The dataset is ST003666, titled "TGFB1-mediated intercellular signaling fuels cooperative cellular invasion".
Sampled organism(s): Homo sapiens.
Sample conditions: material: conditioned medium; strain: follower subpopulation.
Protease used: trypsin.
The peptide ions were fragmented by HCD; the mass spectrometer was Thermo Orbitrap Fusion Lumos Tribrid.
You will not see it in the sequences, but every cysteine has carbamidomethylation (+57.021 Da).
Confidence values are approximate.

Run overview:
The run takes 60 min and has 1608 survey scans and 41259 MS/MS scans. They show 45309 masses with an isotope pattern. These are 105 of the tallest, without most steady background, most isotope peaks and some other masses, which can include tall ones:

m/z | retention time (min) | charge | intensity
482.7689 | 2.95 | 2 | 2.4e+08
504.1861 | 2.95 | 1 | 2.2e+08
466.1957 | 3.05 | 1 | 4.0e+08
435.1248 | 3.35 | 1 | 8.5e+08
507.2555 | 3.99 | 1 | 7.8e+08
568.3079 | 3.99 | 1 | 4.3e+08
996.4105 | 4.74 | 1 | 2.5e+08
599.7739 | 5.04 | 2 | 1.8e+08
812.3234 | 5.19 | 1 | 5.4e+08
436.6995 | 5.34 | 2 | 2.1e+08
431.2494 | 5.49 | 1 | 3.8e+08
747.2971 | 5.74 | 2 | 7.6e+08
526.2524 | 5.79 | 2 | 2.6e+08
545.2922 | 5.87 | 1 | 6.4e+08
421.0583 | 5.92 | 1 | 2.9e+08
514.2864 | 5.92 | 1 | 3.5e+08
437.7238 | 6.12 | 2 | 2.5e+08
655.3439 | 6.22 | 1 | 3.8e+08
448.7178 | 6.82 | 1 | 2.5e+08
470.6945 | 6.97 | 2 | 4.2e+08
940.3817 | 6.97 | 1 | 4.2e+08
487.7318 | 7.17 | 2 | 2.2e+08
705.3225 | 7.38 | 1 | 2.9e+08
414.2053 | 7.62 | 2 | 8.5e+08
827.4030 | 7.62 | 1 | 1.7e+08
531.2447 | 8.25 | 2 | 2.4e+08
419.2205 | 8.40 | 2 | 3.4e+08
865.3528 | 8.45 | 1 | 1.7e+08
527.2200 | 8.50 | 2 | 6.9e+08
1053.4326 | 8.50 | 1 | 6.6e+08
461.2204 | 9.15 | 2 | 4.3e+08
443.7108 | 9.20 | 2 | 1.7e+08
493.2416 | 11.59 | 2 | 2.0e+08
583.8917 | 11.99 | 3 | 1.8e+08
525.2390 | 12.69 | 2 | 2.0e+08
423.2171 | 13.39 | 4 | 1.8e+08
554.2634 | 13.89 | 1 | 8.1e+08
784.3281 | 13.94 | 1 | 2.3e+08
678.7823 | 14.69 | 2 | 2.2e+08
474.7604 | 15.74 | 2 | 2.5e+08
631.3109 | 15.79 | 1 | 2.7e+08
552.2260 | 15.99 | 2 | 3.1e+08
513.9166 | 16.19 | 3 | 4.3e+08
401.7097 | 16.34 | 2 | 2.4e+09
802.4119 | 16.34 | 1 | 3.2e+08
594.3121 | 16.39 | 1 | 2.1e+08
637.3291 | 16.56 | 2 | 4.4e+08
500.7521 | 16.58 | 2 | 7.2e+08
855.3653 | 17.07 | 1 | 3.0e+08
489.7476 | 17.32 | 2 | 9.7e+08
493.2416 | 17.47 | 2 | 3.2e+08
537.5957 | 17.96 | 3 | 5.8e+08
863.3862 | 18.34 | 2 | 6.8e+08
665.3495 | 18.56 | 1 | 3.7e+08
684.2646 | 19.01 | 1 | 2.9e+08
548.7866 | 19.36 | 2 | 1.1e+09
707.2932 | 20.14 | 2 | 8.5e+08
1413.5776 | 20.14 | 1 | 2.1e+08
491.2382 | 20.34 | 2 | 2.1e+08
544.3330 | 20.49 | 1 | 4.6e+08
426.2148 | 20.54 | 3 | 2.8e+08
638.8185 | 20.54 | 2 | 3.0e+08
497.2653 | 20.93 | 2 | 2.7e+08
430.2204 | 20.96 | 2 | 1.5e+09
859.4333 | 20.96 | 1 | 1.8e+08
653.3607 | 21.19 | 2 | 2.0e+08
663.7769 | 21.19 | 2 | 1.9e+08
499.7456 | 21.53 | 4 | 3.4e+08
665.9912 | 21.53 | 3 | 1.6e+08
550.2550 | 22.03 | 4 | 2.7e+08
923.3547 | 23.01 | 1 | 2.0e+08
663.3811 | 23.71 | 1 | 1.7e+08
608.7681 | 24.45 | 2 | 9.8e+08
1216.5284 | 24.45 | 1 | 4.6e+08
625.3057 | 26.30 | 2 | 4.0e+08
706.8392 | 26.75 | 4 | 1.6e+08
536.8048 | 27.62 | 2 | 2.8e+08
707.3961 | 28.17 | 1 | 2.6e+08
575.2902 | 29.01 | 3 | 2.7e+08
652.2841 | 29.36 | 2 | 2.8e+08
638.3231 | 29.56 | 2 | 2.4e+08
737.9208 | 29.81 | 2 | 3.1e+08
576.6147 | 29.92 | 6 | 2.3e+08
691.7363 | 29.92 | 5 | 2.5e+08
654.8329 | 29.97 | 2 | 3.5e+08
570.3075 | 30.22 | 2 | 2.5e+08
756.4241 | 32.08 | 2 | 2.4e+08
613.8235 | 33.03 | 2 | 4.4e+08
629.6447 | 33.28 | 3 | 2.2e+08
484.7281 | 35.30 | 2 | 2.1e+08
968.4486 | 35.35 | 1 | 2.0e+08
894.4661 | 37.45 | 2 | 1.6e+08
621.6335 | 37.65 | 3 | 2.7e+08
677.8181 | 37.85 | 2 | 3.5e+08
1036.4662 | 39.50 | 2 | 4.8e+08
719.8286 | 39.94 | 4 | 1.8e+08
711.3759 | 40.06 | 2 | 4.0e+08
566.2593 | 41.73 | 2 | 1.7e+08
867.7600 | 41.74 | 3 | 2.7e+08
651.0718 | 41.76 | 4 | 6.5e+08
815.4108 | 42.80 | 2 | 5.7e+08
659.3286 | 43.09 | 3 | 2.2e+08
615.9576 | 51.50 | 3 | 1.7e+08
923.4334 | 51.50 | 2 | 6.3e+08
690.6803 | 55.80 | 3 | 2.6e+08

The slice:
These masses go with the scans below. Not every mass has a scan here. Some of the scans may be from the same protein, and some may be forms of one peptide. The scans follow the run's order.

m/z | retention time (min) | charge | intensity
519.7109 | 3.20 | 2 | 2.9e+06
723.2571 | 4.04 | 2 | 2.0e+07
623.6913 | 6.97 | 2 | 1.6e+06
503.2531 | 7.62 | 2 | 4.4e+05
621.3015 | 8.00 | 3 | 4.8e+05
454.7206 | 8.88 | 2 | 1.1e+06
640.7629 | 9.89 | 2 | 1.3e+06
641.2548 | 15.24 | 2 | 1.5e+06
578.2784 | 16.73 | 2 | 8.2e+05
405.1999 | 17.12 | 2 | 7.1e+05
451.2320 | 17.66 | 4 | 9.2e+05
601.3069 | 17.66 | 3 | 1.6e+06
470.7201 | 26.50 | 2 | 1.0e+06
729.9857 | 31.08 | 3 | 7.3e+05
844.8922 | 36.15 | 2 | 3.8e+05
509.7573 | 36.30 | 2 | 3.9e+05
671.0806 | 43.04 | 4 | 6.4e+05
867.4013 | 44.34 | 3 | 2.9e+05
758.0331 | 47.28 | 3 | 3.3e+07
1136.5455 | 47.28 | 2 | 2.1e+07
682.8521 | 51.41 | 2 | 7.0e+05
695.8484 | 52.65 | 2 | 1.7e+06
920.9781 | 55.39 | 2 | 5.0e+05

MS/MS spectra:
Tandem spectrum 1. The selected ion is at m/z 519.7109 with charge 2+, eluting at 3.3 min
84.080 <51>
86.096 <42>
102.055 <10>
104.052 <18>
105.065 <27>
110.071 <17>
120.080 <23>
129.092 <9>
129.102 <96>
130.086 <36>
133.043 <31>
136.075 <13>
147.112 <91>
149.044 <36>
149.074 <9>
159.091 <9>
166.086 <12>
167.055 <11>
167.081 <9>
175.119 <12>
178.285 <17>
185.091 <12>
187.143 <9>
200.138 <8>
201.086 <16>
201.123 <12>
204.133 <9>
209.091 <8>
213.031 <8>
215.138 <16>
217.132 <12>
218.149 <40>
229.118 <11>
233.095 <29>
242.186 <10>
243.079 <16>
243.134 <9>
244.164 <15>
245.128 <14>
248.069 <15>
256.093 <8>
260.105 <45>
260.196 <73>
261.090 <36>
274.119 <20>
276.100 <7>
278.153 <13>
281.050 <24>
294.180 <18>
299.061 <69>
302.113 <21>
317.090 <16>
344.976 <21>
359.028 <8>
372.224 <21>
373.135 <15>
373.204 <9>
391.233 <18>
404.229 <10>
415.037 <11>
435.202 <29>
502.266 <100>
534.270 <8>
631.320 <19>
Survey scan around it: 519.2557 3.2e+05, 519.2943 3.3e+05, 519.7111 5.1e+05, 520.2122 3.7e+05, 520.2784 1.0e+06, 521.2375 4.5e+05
Call: SCCPVGCAK, probability 0.99
Protein: Metallothionein-1X (MT1X, P80297) (or a close relative)
Explained peaks: 147.11 [y1], 218.15 [y2], 435.20 [y4], 534.27 [y5], 631.32 [y6], 248.07 [b2], 129.10 [y1-H2O], 130.09 [y1-NH3], 200.14 [y2-H2O], 201.12 [y2-NH3], 84.08 [K-NH3 immonium], 133.04 [C(cam) immonium]

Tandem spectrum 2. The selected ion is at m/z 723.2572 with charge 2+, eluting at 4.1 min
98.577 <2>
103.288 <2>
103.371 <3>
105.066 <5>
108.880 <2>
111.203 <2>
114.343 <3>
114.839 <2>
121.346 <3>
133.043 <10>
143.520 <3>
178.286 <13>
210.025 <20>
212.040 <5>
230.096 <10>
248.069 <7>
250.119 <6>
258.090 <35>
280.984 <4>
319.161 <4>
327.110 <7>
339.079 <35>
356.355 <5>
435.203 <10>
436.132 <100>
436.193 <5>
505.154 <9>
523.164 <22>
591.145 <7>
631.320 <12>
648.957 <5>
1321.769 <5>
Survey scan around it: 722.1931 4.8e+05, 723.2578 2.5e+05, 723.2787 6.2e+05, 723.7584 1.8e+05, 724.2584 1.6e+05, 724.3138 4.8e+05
Compared with scan 1, this peptide measures about 407.09 Da heavier. Recurring here: scan 1's b2, y4 and y6.
Call: SCCSCCPVGCAK, probability 0.90
Protein: Metallothionein-1X (MT1X, P80297) (or a close relative)
Explained peaks: 435.20 [y4], 631.32 [y6], 248.07 [b2], 133.04 [C(cam) immonium]

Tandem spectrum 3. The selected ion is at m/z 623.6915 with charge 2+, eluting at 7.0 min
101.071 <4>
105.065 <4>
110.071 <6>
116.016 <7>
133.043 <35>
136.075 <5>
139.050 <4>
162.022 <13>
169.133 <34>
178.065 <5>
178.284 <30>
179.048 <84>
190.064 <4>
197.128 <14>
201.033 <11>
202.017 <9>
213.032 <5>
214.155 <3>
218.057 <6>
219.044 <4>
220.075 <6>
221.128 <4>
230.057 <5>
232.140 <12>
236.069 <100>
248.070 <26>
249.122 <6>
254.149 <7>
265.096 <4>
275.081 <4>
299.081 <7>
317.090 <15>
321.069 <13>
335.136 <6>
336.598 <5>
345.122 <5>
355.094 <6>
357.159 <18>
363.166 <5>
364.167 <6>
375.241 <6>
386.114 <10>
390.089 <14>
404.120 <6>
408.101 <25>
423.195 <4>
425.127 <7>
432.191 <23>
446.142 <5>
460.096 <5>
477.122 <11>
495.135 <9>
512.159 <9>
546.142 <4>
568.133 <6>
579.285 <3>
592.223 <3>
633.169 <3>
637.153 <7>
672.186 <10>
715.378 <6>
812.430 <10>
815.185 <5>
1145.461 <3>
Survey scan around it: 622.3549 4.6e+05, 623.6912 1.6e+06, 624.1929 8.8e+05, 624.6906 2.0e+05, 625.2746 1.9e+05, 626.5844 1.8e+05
Relative to scan 2, this peptide measures about 199.13 Da lighter. The peaks in common include that scan's b2. Shifted by that mass: scan 2's y4 to 236.07 (y2 here), y6 to 432.19 (y4 here).
Call: SCCSCCPVGC, probability 0.99
Protein: Metallothionein-1X (MT1X, P80297) (or a close relative)
Explained peaks: 179.05 [y1], 236.07 [y2], 335.14 [y3], 432.19 [y4], 592.22 [y5], 248.07 [b2], 408.10 [b3], 495.14 [b4], 815.19 [b6], 218.06 [y2-H2O], 230.06 [b2-H2O], 390.09 [b3-H2O], 477.12 [b4-H2O], 637.15 [b5-H2O], 220.08 [a2], 169.13 [int(PV-CO)], 197.13 [int(PV)], 254.15 [int(PVG)], 321.07 [int(CC)], 357.16 [int(CPV)], 568.13 [int(CCSC)], 133.04 [C(cam) immonium]

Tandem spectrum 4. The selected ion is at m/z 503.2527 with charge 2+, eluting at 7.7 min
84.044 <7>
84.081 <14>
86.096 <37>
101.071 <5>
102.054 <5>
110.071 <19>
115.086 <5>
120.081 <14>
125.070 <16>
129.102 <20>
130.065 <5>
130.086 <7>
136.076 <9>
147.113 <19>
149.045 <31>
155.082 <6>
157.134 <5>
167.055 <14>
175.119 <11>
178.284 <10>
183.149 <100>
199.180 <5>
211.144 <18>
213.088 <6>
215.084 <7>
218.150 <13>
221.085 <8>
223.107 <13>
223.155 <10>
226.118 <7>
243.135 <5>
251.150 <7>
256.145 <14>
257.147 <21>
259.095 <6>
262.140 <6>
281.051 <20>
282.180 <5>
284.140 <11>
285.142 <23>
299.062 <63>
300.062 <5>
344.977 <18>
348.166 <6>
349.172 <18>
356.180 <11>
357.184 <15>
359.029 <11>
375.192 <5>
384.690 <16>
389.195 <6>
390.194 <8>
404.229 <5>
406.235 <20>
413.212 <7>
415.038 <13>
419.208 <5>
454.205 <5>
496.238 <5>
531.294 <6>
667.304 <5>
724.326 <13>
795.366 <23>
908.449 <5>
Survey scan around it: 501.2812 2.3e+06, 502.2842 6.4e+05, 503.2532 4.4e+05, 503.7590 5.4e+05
Call: PIAGGGGFSDK, probability 0.99
Protein: CD99 antigen-like protein 2 (CD99L2, Q8TCZ2)
Explained peaks: 147.11 [y1], 262.14 [y2], 349.17 [y3], 496.24 [y4], 667.30 [y7], 724.33 [y8], 795.37 [y9], 908.45 [y10], 211.14 [b2], 282.18 [b3], 129.10 [y1-H2O], 130.09 [y1-NH3], 183.15 [a2], 84.08 [K-NH3 immonium], 86.10 [L/I immonium], 120.08 [F immonium]

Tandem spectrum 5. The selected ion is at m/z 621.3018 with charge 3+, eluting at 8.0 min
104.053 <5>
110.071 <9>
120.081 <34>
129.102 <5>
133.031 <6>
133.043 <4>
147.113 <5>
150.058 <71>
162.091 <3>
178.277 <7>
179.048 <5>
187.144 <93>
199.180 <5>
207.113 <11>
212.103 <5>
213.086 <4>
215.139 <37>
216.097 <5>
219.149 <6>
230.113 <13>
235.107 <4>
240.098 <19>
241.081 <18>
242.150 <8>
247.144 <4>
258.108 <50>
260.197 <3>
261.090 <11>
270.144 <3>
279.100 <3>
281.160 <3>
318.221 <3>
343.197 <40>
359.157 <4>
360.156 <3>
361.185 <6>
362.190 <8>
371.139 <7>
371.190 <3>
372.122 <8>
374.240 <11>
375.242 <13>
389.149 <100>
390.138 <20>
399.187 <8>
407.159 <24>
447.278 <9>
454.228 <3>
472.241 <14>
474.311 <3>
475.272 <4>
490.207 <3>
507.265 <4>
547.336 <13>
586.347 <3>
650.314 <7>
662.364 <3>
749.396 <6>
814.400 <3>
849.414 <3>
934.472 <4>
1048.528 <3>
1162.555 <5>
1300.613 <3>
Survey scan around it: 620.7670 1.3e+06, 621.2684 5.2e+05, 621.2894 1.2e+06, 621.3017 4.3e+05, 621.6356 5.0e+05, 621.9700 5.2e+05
Call: FSSQIHNNGQSDFRPK, probability 0.90
Protein: Lysyl oxidase homolog 2 (LOXL2, Q9Y4K0)
Explained peaks: 147.11 [y1], 547.34 [y4], 662.36 [y5], 749.40 [y6], 934.47 [y8], 1048.53 [y9], 1162.56 [y10], 650.31 [y11^2], 235.11 [b2], 814.40 [b7], 129.10 [y1-H2O], 849.41 [y15-NH3^2], 399.19 [b7-NH3^2], 207.11 [a2], 110.07 [H immonium], 120.08 [F immonium]

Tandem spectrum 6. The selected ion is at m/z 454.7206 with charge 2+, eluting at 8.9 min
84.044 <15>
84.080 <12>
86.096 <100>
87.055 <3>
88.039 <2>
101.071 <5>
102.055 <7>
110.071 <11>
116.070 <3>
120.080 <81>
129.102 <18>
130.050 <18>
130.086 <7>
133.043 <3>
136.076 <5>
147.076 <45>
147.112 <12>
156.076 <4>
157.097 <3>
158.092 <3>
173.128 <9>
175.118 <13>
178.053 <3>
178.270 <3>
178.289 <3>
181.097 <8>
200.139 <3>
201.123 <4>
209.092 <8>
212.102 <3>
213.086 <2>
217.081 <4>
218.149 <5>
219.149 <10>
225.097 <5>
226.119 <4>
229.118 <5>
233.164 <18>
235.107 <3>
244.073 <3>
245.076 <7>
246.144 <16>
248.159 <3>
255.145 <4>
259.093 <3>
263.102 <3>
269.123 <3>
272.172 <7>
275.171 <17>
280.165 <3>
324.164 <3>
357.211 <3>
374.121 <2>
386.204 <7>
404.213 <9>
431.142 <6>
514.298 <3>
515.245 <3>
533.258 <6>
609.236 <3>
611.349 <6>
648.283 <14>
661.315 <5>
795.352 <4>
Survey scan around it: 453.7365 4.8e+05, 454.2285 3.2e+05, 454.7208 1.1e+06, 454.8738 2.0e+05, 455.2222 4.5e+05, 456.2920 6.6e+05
Call: LFDEEGAK, probability 0.99
Protein: Phosphoglycerate kinase 1 (PGK1, P00558) (or a close relative)
Explained peaks: 147.11 [y1], 218.15 [y2], 275.17 [y3], 404.21 [y4], 533.26 [y5], 648.28 [y6], 795.35 [y7], 129.10 [y1-H2O], 130.09 [y1-NH3], 200.14 [y2-H2O], 201.12 [y2-NH3], 386.20 [y4-H2O], 515.25 [y5-H2O], 233.16 [a2], 217.08 [int(DE-CO)], 235.11 [int(FD-CO)], 245.08 [int(DE)], 259.09 [int(EE)], 263.10 [int(FD)], 374.12 [int(DEE)], 431.14 [int(DEEG)], 84.04 [E-H2O immonium], 84.08 [K-NH3 immonium], 86.10 [L/I immonium], 88.04 [D immonium], 102.06 [E immonium], 120.08 [F immonium]

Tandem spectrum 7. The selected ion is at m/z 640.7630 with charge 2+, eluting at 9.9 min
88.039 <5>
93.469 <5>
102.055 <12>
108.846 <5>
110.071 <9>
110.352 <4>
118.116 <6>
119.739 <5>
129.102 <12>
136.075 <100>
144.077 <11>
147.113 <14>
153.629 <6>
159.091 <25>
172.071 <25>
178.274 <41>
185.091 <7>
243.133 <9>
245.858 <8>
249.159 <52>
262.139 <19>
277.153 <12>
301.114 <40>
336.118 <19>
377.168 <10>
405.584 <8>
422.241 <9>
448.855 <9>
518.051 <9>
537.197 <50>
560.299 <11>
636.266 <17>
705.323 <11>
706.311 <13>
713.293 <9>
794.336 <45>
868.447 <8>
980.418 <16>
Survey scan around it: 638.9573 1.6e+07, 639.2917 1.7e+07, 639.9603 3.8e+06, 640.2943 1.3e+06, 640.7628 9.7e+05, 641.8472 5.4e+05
Call: NGEWGTVCDDK, probability 0.99
Protein: Lysyl oxidase homolog 2 (LOXL2, Q9Y4K0)
Explained peaks: 147.11 [y1], 262.14 [y2], 377.17 [y3], 537.20 [y4], 636.27 [y5], 794.34 [y7], 980.42 [y8], 172.07 [b2], 301.11 [b3], 129.10 [y1-H2O], 144.08 [a2], 88.04 [D immonium], 102.06 [E immonium], 159.09 [W immonium]

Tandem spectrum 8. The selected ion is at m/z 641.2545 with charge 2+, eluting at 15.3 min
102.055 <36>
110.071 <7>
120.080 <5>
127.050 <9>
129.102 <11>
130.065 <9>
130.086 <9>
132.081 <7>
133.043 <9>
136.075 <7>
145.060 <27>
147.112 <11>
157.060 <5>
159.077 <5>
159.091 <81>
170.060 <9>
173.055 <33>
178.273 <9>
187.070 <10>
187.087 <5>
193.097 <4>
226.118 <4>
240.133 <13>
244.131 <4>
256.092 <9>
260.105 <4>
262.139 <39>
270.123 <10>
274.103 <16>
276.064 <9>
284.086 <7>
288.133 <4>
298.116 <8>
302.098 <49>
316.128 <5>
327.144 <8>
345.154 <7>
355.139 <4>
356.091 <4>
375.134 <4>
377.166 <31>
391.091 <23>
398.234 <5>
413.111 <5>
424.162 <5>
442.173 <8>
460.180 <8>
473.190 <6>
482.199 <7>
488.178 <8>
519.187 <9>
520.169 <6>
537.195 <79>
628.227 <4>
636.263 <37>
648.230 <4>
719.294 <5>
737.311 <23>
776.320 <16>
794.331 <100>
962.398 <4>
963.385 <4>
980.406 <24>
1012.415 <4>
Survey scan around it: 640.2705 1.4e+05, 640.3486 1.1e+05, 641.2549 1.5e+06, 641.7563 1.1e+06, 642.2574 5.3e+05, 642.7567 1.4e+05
Against scan 7, this peptide measures about 0.98 Da heavier. Recurring here: scan 7's y1, y2, y3, y4, y5, y7 and y8. Moved by the same mass: that scan's b2 to 173.06, b3 to 302.10.
Call: N[+0.9840]GEWGTVCDDK, probability 0.99
Protein: Lysyl oxidase homolog 2 (LOXL2, Q9Y4K0)
Explained peaks: 147.11 [y1], 262.14 [y2], 377.17 [y3], 537.20 [y4], 636.26 [y5], 737.31 [y6], 794.33 [y7], 980.41 [y8], 173.06 [b2], 302.10 [b3], 488.18 [b4], 129.10 [y1-H2O], 130.09 [y1-NH3], 244.13 [y2-H2O], 519.19 [y4-H2O], 520.17 [y4-NH3], 719.29 [y6-H2O], 776.32 [y7-H2O], 962.40 [y8-H2O], 963.39 [y8-NH3], 482.20 [y8-NH3^2], 284.09 [b3-H2O], 145.06 [a2], 274.10 [a3], 460.18 [a4], 159.08 [int(GT)], 187.07 [int(GE)], 260.11 [int(VC)], 276.06 [int(CD)], 288.13 [int(EW-CO)], 298.12 [int(EW-H2O)], 316.13 [int(EW)], 327.14 [int(WGT-H2O)], 345.15 [int(WGT)], 375.13 [int(VCD)], 391.09 [int(CDD)], 102.06 [E immonium], 133.04 [C(cam) immonium], 159.09 [W immonium]

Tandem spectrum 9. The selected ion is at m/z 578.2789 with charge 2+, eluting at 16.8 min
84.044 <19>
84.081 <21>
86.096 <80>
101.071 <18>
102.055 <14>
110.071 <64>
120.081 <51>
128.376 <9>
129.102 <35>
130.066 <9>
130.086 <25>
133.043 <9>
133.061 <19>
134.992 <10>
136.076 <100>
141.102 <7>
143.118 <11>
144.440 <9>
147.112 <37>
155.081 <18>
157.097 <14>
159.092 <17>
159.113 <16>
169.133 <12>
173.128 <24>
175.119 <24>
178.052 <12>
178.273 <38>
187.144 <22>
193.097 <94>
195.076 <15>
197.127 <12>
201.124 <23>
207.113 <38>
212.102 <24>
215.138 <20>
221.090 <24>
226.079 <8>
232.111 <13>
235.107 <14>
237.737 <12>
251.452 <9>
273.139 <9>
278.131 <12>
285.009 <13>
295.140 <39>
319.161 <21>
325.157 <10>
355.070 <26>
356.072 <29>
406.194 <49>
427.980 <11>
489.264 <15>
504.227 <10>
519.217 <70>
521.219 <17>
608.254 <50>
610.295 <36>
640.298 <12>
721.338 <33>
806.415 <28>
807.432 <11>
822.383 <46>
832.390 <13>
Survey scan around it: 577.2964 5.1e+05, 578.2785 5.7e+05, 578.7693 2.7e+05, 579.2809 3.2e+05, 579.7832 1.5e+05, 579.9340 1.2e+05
Call: GYLTLSDSGDK, probability 0.99
Protein: Soluble calcium-activated nucleotidase 1 (CANT1, Q8WVQ1)
Explained peaks: 147.11 [y1], 319.16 [y3], 406.19 [y4], 521.22 [y5], 608.25 [y6], 721.34 [y7], 822.38 [y8], 221.09 [b2], 129.10 [y1-H2O], 130.09 [y1-NH3], 193.10 [a2], 84.08 [K-NH3 immonium], 86.10 [L/I immonium], 136.08 [Y immonium]

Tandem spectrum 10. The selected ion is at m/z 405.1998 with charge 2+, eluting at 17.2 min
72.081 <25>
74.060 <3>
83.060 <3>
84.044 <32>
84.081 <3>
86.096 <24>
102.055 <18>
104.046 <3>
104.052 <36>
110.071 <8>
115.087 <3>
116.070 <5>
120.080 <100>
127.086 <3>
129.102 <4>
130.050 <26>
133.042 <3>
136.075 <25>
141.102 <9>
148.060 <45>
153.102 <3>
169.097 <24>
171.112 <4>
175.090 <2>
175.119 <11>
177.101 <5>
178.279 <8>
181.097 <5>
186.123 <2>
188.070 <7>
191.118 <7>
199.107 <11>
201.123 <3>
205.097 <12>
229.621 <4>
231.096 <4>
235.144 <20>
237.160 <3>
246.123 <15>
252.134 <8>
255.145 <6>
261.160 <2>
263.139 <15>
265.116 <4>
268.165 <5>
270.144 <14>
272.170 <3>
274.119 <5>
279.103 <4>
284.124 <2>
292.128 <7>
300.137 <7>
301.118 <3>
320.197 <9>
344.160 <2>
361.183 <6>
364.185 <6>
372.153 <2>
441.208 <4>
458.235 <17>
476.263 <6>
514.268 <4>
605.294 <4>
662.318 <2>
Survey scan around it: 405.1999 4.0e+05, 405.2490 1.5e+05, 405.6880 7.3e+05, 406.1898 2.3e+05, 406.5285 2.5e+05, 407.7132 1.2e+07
Call: FGFPGER, probability 0.70
Protein: Lysyl oxidase homolog 2 (LOXL2, Q9Y4K0), if the peptide is right
Explained peaks: 175.12 [y1], 361.18 [y3], 458.24 [y4], 229.62 [y4^2], 662.32 [y6], 205.10 [b2], 441.21 [y4-NH3], 177.10 [a2], 284.12 [int(PGE)], 84.04 [E-H2O immonium], 102.06 [E immonium], 120.08 [F immonium]

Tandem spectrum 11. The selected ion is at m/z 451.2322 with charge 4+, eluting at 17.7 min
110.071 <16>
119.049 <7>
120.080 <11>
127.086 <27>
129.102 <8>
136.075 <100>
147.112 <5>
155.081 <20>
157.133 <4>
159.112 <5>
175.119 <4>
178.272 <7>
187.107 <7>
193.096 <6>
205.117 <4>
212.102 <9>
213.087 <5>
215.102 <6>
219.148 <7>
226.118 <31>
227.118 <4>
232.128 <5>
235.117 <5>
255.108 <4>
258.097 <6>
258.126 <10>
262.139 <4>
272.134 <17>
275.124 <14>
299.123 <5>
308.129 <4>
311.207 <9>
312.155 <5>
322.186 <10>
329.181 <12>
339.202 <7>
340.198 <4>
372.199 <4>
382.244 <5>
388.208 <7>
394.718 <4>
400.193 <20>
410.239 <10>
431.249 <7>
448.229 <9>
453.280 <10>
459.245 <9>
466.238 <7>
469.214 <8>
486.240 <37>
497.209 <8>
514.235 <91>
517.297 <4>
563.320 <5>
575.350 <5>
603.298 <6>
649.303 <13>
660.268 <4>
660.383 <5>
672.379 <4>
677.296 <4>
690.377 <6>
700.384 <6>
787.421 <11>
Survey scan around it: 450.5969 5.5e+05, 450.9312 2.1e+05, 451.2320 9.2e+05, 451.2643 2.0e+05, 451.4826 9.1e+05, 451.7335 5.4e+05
Call: RDQNYPGAIAIHHPNV, probability 0.99
Protein: Protease 1 (P15636, Achromobacter lyticus), a common contaminant
Explained peaks: 232.13 [y2], 329.18 [y3], 466.24 [y4], 603.30 [y5], 787.42 [y7], 272.13 [b2], 400.19 [b3], 514.24 [b4], 677.30 [b5], 215.10 [y2-NH3], 312.16 [y3-NH3], 448.23 [y4-H2O], 255.11 [b2-NH3], 497.21 [b4-NH3], 660.27 [b5-NH3], 372.20 [a3], 486.24 [a4], 649.30 [a5], 127.09 [int(PG-CO)], 155.08 [int(PG)], 212.10 [int(PN)], 226.12 [int(PGA)], 235.12 [int(HP)], 275.12 [int(HH)], 322.19 [int(AIH)], 339.20 [int(PGAI)], 388.21 [int(IHH)], 410.24 [int(PGAIA)], 459.25 [int(AIHH)], 110.07 [H immonium], 136.08 [Y immonium]

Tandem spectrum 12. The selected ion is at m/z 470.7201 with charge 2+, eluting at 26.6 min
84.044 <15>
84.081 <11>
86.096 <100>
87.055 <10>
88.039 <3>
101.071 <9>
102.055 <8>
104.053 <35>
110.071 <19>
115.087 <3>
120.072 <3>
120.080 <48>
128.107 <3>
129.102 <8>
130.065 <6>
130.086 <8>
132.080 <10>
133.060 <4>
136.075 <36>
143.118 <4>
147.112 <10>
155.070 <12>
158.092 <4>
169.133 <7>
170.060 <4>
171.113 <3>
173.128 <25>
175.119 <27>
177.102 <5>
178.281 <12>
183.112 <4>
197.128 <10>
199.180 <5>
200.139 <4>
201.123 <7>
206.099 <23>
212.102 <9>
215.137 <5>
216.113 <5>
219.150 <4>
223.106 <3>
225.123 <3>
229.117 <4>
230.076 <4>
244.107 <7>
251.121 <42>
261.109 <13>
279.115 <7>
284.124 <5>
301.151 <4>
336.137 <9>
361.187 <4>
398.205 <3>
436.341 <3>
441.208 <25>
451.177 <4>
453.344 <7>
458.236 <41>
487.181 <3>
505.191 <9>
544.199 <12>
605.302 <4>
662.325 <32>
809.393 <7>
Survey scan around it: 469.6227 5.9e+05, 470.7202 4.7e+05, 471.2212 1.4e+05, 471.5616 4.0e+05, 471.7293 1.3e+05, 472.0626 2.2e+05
Call: MFGFPGER, probability 0.99
Protein: Lysyl oxidase homolog 2 (LOXL2, Q9Y4K0)
Explained peaks: 175.12 [y1], 361.19 [y3], 458.24 [y4], 605.30 [y5], 662.33 [y6], 809.39 [y7], 279.12 [b2], 336.14 [b3], 158.09 [y1-NH3], 441.21 [y4-NH3], 251.12 [a2], 284.12 [int(PGE)], 84.04 [E-H2O immonium], 102.06 [E immonium], 104.05 [M immonium], 120.08 [F immonium]

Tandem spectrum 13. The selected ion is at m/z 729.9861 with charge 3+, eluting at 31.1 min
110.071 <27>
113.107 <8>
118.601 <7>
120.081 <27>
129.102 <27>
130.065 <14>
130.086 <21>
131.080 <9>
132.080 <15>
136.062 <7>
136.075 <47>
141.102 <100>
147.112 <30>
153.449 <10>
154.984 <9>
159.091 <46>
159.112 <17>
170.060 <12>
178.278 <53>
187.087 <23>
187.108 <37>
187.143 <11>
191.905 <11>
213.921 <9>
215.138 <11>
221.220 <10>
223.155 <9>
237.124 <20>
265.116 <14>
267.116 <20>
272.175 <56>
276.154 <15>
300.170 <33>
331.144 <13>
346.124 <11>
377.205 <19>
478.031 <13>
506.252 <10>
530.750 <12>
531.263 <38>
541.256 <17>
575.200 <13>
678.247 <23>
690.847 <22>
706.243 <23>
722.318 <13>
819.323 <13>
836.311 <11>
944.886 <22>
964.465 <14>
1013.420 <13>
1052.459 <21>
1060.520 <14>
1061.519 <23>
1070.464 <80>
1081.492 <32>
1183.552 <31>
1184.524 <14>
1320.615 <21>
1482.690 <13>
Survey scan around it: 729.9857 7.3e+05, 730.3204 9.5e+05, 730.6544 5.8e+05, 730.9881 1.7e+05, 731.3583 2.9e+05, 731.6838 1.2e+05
Call: IWMYNCHIGGSFSEETEK, probability 0.99
Protein: Lysyl oxidase homolog 2 (LOXL2, Q9Y4K0)
Explained peaks: 147.11 [y1], 276.15 [y2], 377.21 [y3], 506.25 [y4], 722.32 [y6], 1070.46 [y10], 1183.55 [y11], 1320.62 [y12], 944.89 [y16^2], 300.17 [b2], 129.10 [y1-H2O], 130.09 [y1-NH3], 1052.46 [y10-H2O], 272.18 [a2], 346.12 [int(SEE)], 575.20 [int(YNCH)], 110.07 [H immonium], 120.08 [F immonium], 136.08 [Y immonium], 159.09 [W immonium]

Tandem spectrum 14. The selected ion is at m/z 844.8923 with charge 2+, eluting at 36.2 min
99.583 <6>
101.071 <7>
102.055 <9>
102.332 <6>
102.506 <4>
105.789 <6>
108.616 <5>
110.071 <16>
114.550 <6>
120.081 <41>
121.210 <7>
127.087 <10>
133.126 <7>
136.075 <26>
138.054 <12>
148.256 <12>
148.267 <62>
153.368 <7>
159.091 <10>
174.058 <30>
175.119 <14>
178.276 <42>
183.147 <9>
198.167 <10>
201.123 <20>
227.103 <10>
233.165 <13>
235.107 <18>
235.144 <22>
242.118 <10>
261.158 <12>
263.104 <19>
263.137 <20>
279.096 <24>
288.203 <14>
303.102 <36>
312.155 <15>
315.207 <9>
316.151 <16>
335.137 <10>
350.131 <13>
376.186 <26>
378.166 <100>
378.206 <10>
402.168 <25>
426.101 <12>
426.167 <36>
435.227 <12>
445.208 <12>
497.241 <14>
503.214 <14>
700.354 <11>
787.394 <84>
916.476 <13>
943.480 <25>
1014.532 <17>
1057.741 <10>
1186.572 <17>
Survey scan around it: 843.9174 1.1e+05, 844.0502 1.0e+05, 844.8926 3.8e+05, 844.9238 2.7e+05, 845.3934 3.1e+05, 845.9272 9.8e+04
Call: [+42.0106]-MEVTGDAGVPESGEIR, probability 0.99
Protein: DNA fragmentation factor subunit alpha (DFFA, O00273)
Explained peaks: 175.12 [y1], 288.20 [y2], 787.39 [y7], 943.48 [y9], 1014.53 [y10], 1186.57 [y12], 174.06 [b1], 303.10 [b2], 402.17 [b3], 503.21 [b4], 435.23 [y8-NH3^2], 102.06 [E immonium]

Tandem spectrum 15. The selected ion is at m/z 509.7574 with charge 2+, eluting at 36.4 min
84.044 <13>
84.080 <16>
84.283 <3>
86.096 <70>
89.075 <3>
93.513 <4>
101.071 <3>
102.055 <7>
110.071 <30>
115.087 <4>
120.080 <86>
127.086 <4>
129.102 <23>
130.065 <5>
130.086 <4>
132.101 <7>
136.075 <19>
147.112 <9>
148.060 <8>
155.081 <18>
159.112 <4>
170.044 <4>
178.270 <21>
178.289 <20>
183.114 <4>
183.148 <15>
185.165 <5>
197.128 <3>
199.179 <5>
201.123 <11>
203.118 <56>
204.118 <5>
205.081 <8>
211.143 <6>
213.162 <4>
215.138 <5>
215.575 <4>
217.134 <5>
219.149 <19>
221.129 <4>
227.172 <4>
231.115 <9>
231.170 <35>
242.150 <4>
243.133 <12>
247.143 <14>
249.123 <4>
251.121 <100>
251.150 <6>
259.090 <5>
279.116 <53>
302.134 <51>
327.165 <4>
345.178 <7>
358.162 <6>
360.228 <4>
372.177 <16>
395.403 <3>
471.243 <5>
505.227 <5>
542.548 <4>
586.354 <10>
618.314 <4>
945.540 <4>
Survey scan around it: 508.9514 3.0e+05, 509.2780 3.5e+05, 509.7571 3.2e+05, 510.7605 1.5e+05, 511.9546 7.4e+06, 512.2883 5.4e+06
Call: FVIEEVPGE, probability 0.75
Protein: Gelsolin (GSN, P06396), if the peptide is right
Explained peaks: 148.06 [y1], 205.08 [y2], 302.13 [y3], 247.14 [b2], 360.23 [b3], 618.31 [b5], 219.15 [a2], 358.16 [int(EEV)], 372.18 [int(IEE)], 471.24 [int(VIEE)], 84.04 [E-H2O immonium], 86.10 [L/I immonium], 102.06 [E immonium], 120.08 [F immonium]

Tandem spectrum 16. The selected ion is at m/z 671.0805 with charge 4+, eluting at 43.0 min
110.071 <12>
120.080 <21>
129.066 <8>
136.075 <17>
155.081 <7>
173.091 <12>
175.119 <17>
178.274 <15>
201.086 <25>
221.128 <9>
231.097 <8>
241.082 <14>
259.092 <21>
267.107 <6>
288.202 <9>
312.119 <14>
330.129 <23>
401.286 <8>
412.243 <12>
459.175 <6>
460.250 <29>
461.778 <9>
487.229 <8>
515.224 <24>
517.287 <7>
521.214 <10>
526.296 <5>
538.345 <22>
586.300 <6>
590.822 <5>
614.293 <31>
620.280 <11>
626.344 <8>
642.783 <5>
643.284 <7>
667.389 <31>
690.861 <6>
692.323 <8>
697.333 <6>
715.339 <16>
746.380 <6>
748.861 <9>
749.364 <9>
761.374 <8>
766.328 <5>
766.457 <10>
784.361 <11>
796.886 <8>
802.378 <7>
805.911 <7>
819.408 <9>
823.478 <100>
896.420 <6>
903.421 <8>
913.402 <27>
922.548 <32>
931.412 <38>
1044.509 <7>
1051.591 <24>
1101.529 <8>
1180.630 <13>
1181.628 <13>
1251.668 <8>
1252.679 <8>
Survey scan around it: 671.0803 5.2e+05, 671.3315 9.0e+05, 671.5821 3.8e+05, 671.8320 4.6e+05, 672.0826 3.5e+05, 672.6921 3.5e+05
Call: TFEHVTSEIGAEEAEEVGVEHLLR, probability 0.99
Protein: 26S proteasome non-ATPase regulatory subunit 7 (PSMD7, P51665)
Explained peaks: 175.12 [y1], 288.20 [y2], 401.29 [y3], 538.35 [y4], 667.39 [y5], 766.46 [y6], 823.48 [y7], 412.24 [y7^2], 922.55 [y8], 461.78 [y8^2], 1051.59 [y9], 526.30 [y9^2], 1180.63 [y10], 590.82 [y10^2], 1251.67 [y11], 626.34 [y11^2], 690.86 [y12^2], 819.41 [y15^2], 515.22 [b4], 614.29 [b5], 715.34 [b6], 802.38 [b7], 931.41 [b8], 1044.51 [b9], 1101.53 [b10], 517.29 [y9-H2O^2], 746.38 [y13-H2O^2], 697.33 [b6-H2O], 784.36 [b7-H2O], 913.40 [b8-H2O], 221.13 [a2], 487.23 [a4], 586.30 [a5], 903.42 [a8], 129.07 [int(GA)], 173.09 [int(AE-CO)], 201.09 [int(AE)], 231.10 [int(EE-CO)], 241.08 [int(EE-H2O)], 259.09 [int(EE)], 267.11 [int(EH)], 312.12 [int(AEE-H2O)], 330.13 [int(AEE)], 459.18 [int(EEAE)], 110.07 [H immonium], 120.08 [F immonium], 1181.63 [y10 isotope], 1252.68 [y11 isotope]

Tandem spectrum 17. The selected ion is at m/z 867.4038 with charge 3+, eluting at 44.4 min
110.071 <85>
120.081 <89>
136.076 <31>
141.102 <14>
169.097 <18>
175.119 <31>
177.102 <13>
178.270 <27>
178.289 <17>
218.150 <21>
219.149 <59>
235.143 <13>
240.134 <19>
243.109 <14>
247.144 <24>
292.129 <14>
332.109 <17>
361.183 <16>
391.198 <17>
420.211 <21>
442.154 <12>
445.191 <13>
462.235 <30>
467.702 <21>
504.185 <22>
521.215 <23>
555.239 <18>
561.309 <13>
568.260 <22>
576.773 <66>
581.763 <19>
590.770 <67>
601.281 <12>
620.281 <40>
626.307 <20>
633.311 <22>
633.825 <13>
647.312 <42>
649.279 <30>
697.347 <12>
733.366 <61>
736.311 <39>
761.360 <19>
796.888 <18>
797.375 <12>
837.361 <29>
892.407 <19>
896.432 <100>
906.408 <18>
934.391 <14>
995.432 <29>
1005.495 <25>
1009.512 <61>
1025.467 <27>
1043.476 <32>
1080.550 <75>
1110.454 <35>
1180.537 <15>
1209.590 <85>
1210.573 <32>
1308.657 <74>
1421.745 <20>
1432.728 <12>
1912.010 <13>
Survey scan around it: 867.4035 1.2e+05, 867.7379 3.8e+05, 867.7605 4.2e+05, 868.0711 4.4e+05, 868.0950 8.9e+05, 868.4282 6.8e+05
Call: VYQAVTDDLPAAFVDGTTSGGDSDAK, probability 0.90
Protein: Repulsive guidance molecule B (RGMB, Q6NW40)
Explained peaks: 218.15 [y2], 420.21 [y4], 649.28 [y7], 736.31 [y8], 837.36 [y9], 995.43 [y11], 1110.45 [y12], 391.20 [b3], 462.24 [b4], 561.31 [b5], 892.41 [b8], 1005.50 [b9], 235.14 [a2], 240.13 [int(PAA)], 332.11 [int(TDD)], 445.19 [int(TDDL)], 120.08 [F immonium], 136.08 [Y immonium]

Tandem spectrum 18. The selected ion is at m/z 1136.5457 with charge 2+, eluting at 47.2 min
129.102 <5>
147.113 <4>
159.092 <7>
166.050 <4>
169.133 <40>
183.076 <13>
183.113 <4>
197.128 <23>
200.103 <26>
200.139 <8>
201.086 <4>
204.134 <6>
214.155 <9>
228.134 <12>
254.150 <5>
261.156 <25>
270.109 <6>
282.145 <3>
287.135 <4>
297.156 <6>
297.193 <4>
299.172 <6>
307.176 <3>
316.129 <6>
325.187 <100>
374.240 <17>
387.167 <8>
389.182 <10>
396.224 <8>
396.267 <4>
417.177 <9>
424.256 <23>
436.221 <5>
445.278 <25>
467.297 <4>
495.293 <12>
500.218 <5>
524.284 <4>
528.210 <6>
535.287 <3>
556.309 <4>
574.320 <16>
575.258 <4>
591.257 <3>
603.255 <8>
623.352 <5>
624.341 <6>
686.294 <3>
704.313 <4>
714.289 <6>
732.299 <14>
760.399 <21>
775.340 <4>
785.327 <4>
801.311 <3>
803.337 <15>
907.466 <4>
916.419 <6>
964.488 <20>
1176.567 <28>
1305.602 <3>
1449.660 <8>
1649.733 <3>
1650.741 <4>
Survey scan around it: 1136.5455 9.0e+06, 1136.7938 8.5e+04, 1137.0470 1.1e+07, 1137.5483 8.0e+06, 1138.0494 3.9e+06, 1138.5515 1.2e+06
Call: AQPVQVAEGSEPDGFWEALGGK, probability 0.99
Protein: Gelsolin (GSN, P06396)
Explained peaks: 147.11 [y1], 204.13 [y2], 261.16 [y3], 374.24 [y4], 445.28 [y5], 574.32 [y6], 760.40 [y7], 907.47 [y8], 964.49 [y9], 1176.57 [y11], 1305.60 [y12], 1449.66 [y14], 1649.73 [y16], 200.10 [b2], 297.16 [b3], 396.22 [b4], 524.28 [b5], 623.35 [b6], 129.10 [y1-H2O], 556.31 [y6-H2O], 183.08 [b2-NH3], 228.13 [int(LGG)], 270.11 [int(PDG)], 299.17 [int(QVA)], 325.19 [int(QPV)], 387.17 [int(WEA)], 417.18 [int(PDGF)], 424.26 [int(PVQV)], 495.29 [int(PVQVA)], 603.26 [int(PDGFW)], 732.30 [int(PDGFWE)], 159.09 [W immonium], 1650.74 [y16 isotope]

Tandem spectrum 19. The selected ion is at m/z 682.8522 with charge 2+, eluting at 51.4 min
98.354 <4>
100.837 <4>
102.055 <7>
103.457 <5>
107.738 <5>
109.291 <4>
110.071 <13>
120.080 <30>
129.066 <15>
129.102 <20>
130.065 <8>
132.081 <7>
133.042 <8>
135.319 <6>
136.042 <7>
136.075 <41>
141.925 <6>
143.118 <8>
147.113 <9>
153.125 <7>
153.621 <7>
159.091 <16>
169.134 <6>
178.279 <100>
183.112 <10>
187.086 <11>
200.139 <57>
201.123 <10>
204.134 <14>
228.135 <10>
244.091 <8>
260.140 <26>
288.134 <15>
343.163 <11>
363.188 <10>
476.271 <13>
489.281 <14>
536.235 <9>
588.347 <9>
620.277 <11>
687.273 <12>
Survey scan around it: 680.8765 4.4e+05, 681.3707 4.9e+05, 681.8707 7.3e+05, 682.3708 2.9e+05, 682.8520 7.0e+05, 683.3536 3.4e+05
Call: TWDQVFVWVGK, probability 0.85
Protein: Gelsolin (GSN, P06396)
Explained peaks: 147.11 [y1], 204.13 [y2], 489.28 [y4], 588.35 [y5], 288.13 [b2], 129.10 [y1-H2O], 260.14 [a2], 343.16 [int(DQV)], 120.08 [F immonium], 159.09 [W immonium]

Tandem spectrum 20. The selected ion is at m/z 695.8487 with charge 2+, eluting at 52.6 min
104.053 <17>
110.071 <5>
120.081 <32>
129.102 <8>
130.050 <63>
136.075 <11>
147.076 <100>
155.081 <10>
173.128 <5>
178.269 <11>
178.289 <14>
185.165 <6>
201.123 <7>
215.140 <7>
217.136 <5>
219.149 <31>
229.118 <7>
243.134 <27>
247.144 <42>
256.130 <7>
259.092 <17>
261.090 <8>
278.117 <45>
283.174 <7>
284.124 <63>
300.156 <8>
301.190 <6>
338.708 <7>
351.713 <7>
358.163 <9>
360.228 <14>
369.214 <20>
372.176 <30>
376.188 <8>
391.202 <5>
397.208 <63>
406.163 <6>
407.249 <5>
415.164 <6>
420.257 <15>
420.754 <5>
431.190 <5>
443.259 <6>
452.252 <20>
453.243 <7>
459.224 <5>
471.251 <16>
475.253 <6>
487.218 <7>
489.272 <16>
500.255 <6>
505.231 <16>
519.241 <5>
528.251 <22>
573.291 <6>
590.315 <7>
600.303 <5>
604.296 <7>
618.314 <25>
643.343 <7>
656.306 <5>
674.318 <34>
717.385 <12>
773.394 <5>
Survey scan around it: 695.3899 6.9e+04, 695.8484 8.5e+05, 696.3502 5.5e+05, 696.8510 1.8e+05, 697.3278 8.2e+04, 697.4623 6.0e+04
Call: FVIEEVPGELMQ, probability 0.99
Protein: Gelsolin (GSN, P06396)
Explained peaks: 147.08 [y1], 278.12 [y2], 391.20 [y3], 674.32 [y6], 773.39 [y7], 247.14 [b2], 360.23 [b3], 489.27 [b4], 618.31 [b5], 717.39 [b6], 130.05 [y1-NH3], 261.09 [y2-NH3], 656.31 [y6-H2O], 600.30 [b5-H2O], 219.15 [a2], 590.32 [a5], 155.08 [int(PG)], 201.12 [int(EV-CO)], 215.14 [int(IE-CO)], 229.12 [int(EV)], 243.13 [int(IE)], 259.09 [int(EE)], 284.12 [int(PGE)], 300.16 [int(GEL)], 358.16 [int(EEV)], 372.18 [int(IEE)], 397.21 [int(PGEL)], 528.25 [int(PGELM)], 104.05 [M immonium], 120.08 [F immonium]

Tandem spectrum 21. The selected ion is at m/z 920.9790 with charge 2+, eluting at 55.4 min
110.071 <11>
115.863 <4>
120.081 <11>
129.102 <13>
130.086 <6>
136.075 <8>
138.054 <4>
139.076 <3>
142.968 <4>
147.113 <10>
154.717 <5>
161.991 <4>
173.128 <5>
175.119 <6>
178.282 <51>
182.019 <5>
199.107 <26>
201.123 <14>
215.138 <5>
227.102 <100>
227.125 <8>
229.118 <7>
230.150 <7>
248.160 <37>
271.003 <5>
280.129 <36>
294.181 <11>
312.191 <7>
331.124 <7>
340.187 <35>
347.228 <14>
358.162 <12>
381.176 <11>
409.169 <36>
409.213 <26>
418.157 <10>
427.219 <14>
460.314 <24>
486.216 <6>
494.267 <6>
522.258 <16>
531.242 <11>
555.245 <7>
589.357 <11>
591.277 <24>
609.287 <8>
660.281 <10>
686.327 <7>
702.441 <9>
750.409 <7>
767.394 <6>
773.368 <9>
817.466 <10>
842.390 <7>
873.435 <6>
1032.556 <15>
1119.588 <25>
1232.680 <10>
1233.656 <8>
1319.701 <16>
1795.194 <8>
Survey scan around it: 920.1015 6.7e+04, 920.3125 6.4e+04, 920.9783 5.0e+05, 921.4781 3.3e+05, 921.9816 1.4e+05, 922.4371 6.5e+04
Call: [-17.0265]-QAPELSLSSQDLELVTK, probability 0.99
Protein: DNA fragmentation factor subunit alpha (DFFA, O00273)
Explained peaks: 147.11 [y1], 248.16 [y2], 347.23 [y3], 460.31 [y4], 589.36 [y5], 702.44 [y6], 817.47 [y7], 1032.56 [y9], 1119.59 [y10], 1232.68 [y11], 1319.70 [y12], 280.13 [b3], 409.17 [b4], 522.26 [b5], 609.29 [b6], 129.10 [y1-H2O], 130.09 [y1-NH3], 230.15 [y2-H2O], 591.28 [b6-H2O], 381.18 [a4], 331.12 [int(SQD)], 340.19 [int(PEL)], 358.16 [int(DLE)], 418.16 [int(SSQD)], 427.22 [int(PELS)], 486.22 [int(QDLE)]

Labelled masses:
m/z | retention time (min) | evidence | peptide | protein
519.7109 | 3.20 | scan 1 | SCCPVGCAK | MT1X (or a close relative)
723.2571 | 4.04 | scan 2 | SCCSCCPVGCAK | MT1X (or a close relative)
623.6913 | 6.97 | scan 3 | SCCSCCPVGC | MT1X (or a close relative)
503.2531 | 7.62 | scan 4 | PIAGGGGFSDK | CD99L2
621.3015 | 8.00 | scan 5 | FSSQIHNNGQSDFRPK | LOXL2
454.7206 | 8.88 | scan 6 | LFDEEGAK | PGK1 (or a close relative)
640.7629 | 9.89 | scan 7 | NGEWGTVCDDK | LOXL2
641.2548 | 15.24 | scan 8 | N[+0.9840]GEWGTVCDDK | LOXL2
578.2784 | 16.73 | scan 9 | GYLTLSDSGDK | CANT1
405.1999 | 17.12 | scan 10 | FGFPGER (uncertain) | LOXL2, if the peptide is right
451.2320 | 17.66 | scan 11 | RDQNYPGAIAIHHPNV | Protease 1 (P15636) of Achromobacter lyticus, a contaminant
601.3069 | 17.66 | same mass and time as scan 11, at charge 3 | RDQNYPGAIAIHHPNV | Protease 1 (P15636) of Achromobacter lyticus, a contaminant
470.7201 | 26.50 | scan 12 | MFGFPGER | LOXL2
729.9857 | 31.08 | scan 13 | IWMYNCHIGGSFSEETEK | LOXL2
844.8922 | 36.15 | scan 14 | [+42.0106]-MEVTGDAGVPESGEIR | DFFA
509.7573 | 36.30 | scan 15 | FVIEEVPGE (uncertain) | GSN, if the peptide is right
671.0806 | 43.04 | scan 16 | TFEHVTSEIGAEEAEEVGVEHLLR | PSMD7
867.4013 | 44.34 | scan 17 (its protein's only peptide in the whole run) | VYQAVTDDLPAAFVDGTTSGGDSDAK | RGMB (rests on one peptide)
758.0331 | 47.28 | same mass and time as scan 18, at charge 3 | AQPVQVAEGSEPDGFWEALGGK | GSN
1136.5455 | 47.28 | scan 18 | AQPVQVAEGSEPDGFWEALGGK | GSN
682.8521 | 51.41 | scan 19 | TWDQVFVWVGK | GSN
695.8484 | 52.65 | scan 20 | FVIEEVPGELMQ | GSN
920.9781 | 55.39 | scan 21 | [-17.0265]-QAPELSLSSQDLELVTK | DFFA

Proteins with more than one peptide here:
- Scans 1, 2 and 3: 3 peptides of Metallothionein-1X (MT1X, P80297). These scans cover residues 32-43 of its 61 residues. Each could also come from a close relative.
- Scans 5, 7, 8, 12 and 13: 4 peptides of Lysyl oxidase homolog 2 (LOXL2, Q9Y4K0). These scans cover residues 233-240, 344-354, 599-614 and 741-758 of its 774 residues. Scan 10 may belong here too.
- Scans 14 and 21: 2 peptides of DNA fragmentation factor subunit alpha (DFFA, O00273). These scans cover residues 1-16 and 249-265 of its 331 residues.
- Scans 18, 19 and 20: 3 peptides of Gelsolin (GSN, P06396). These scans cover residues 627-648, 679-690 and 703-713 of its 782 residues. Scan 15 may belong here too.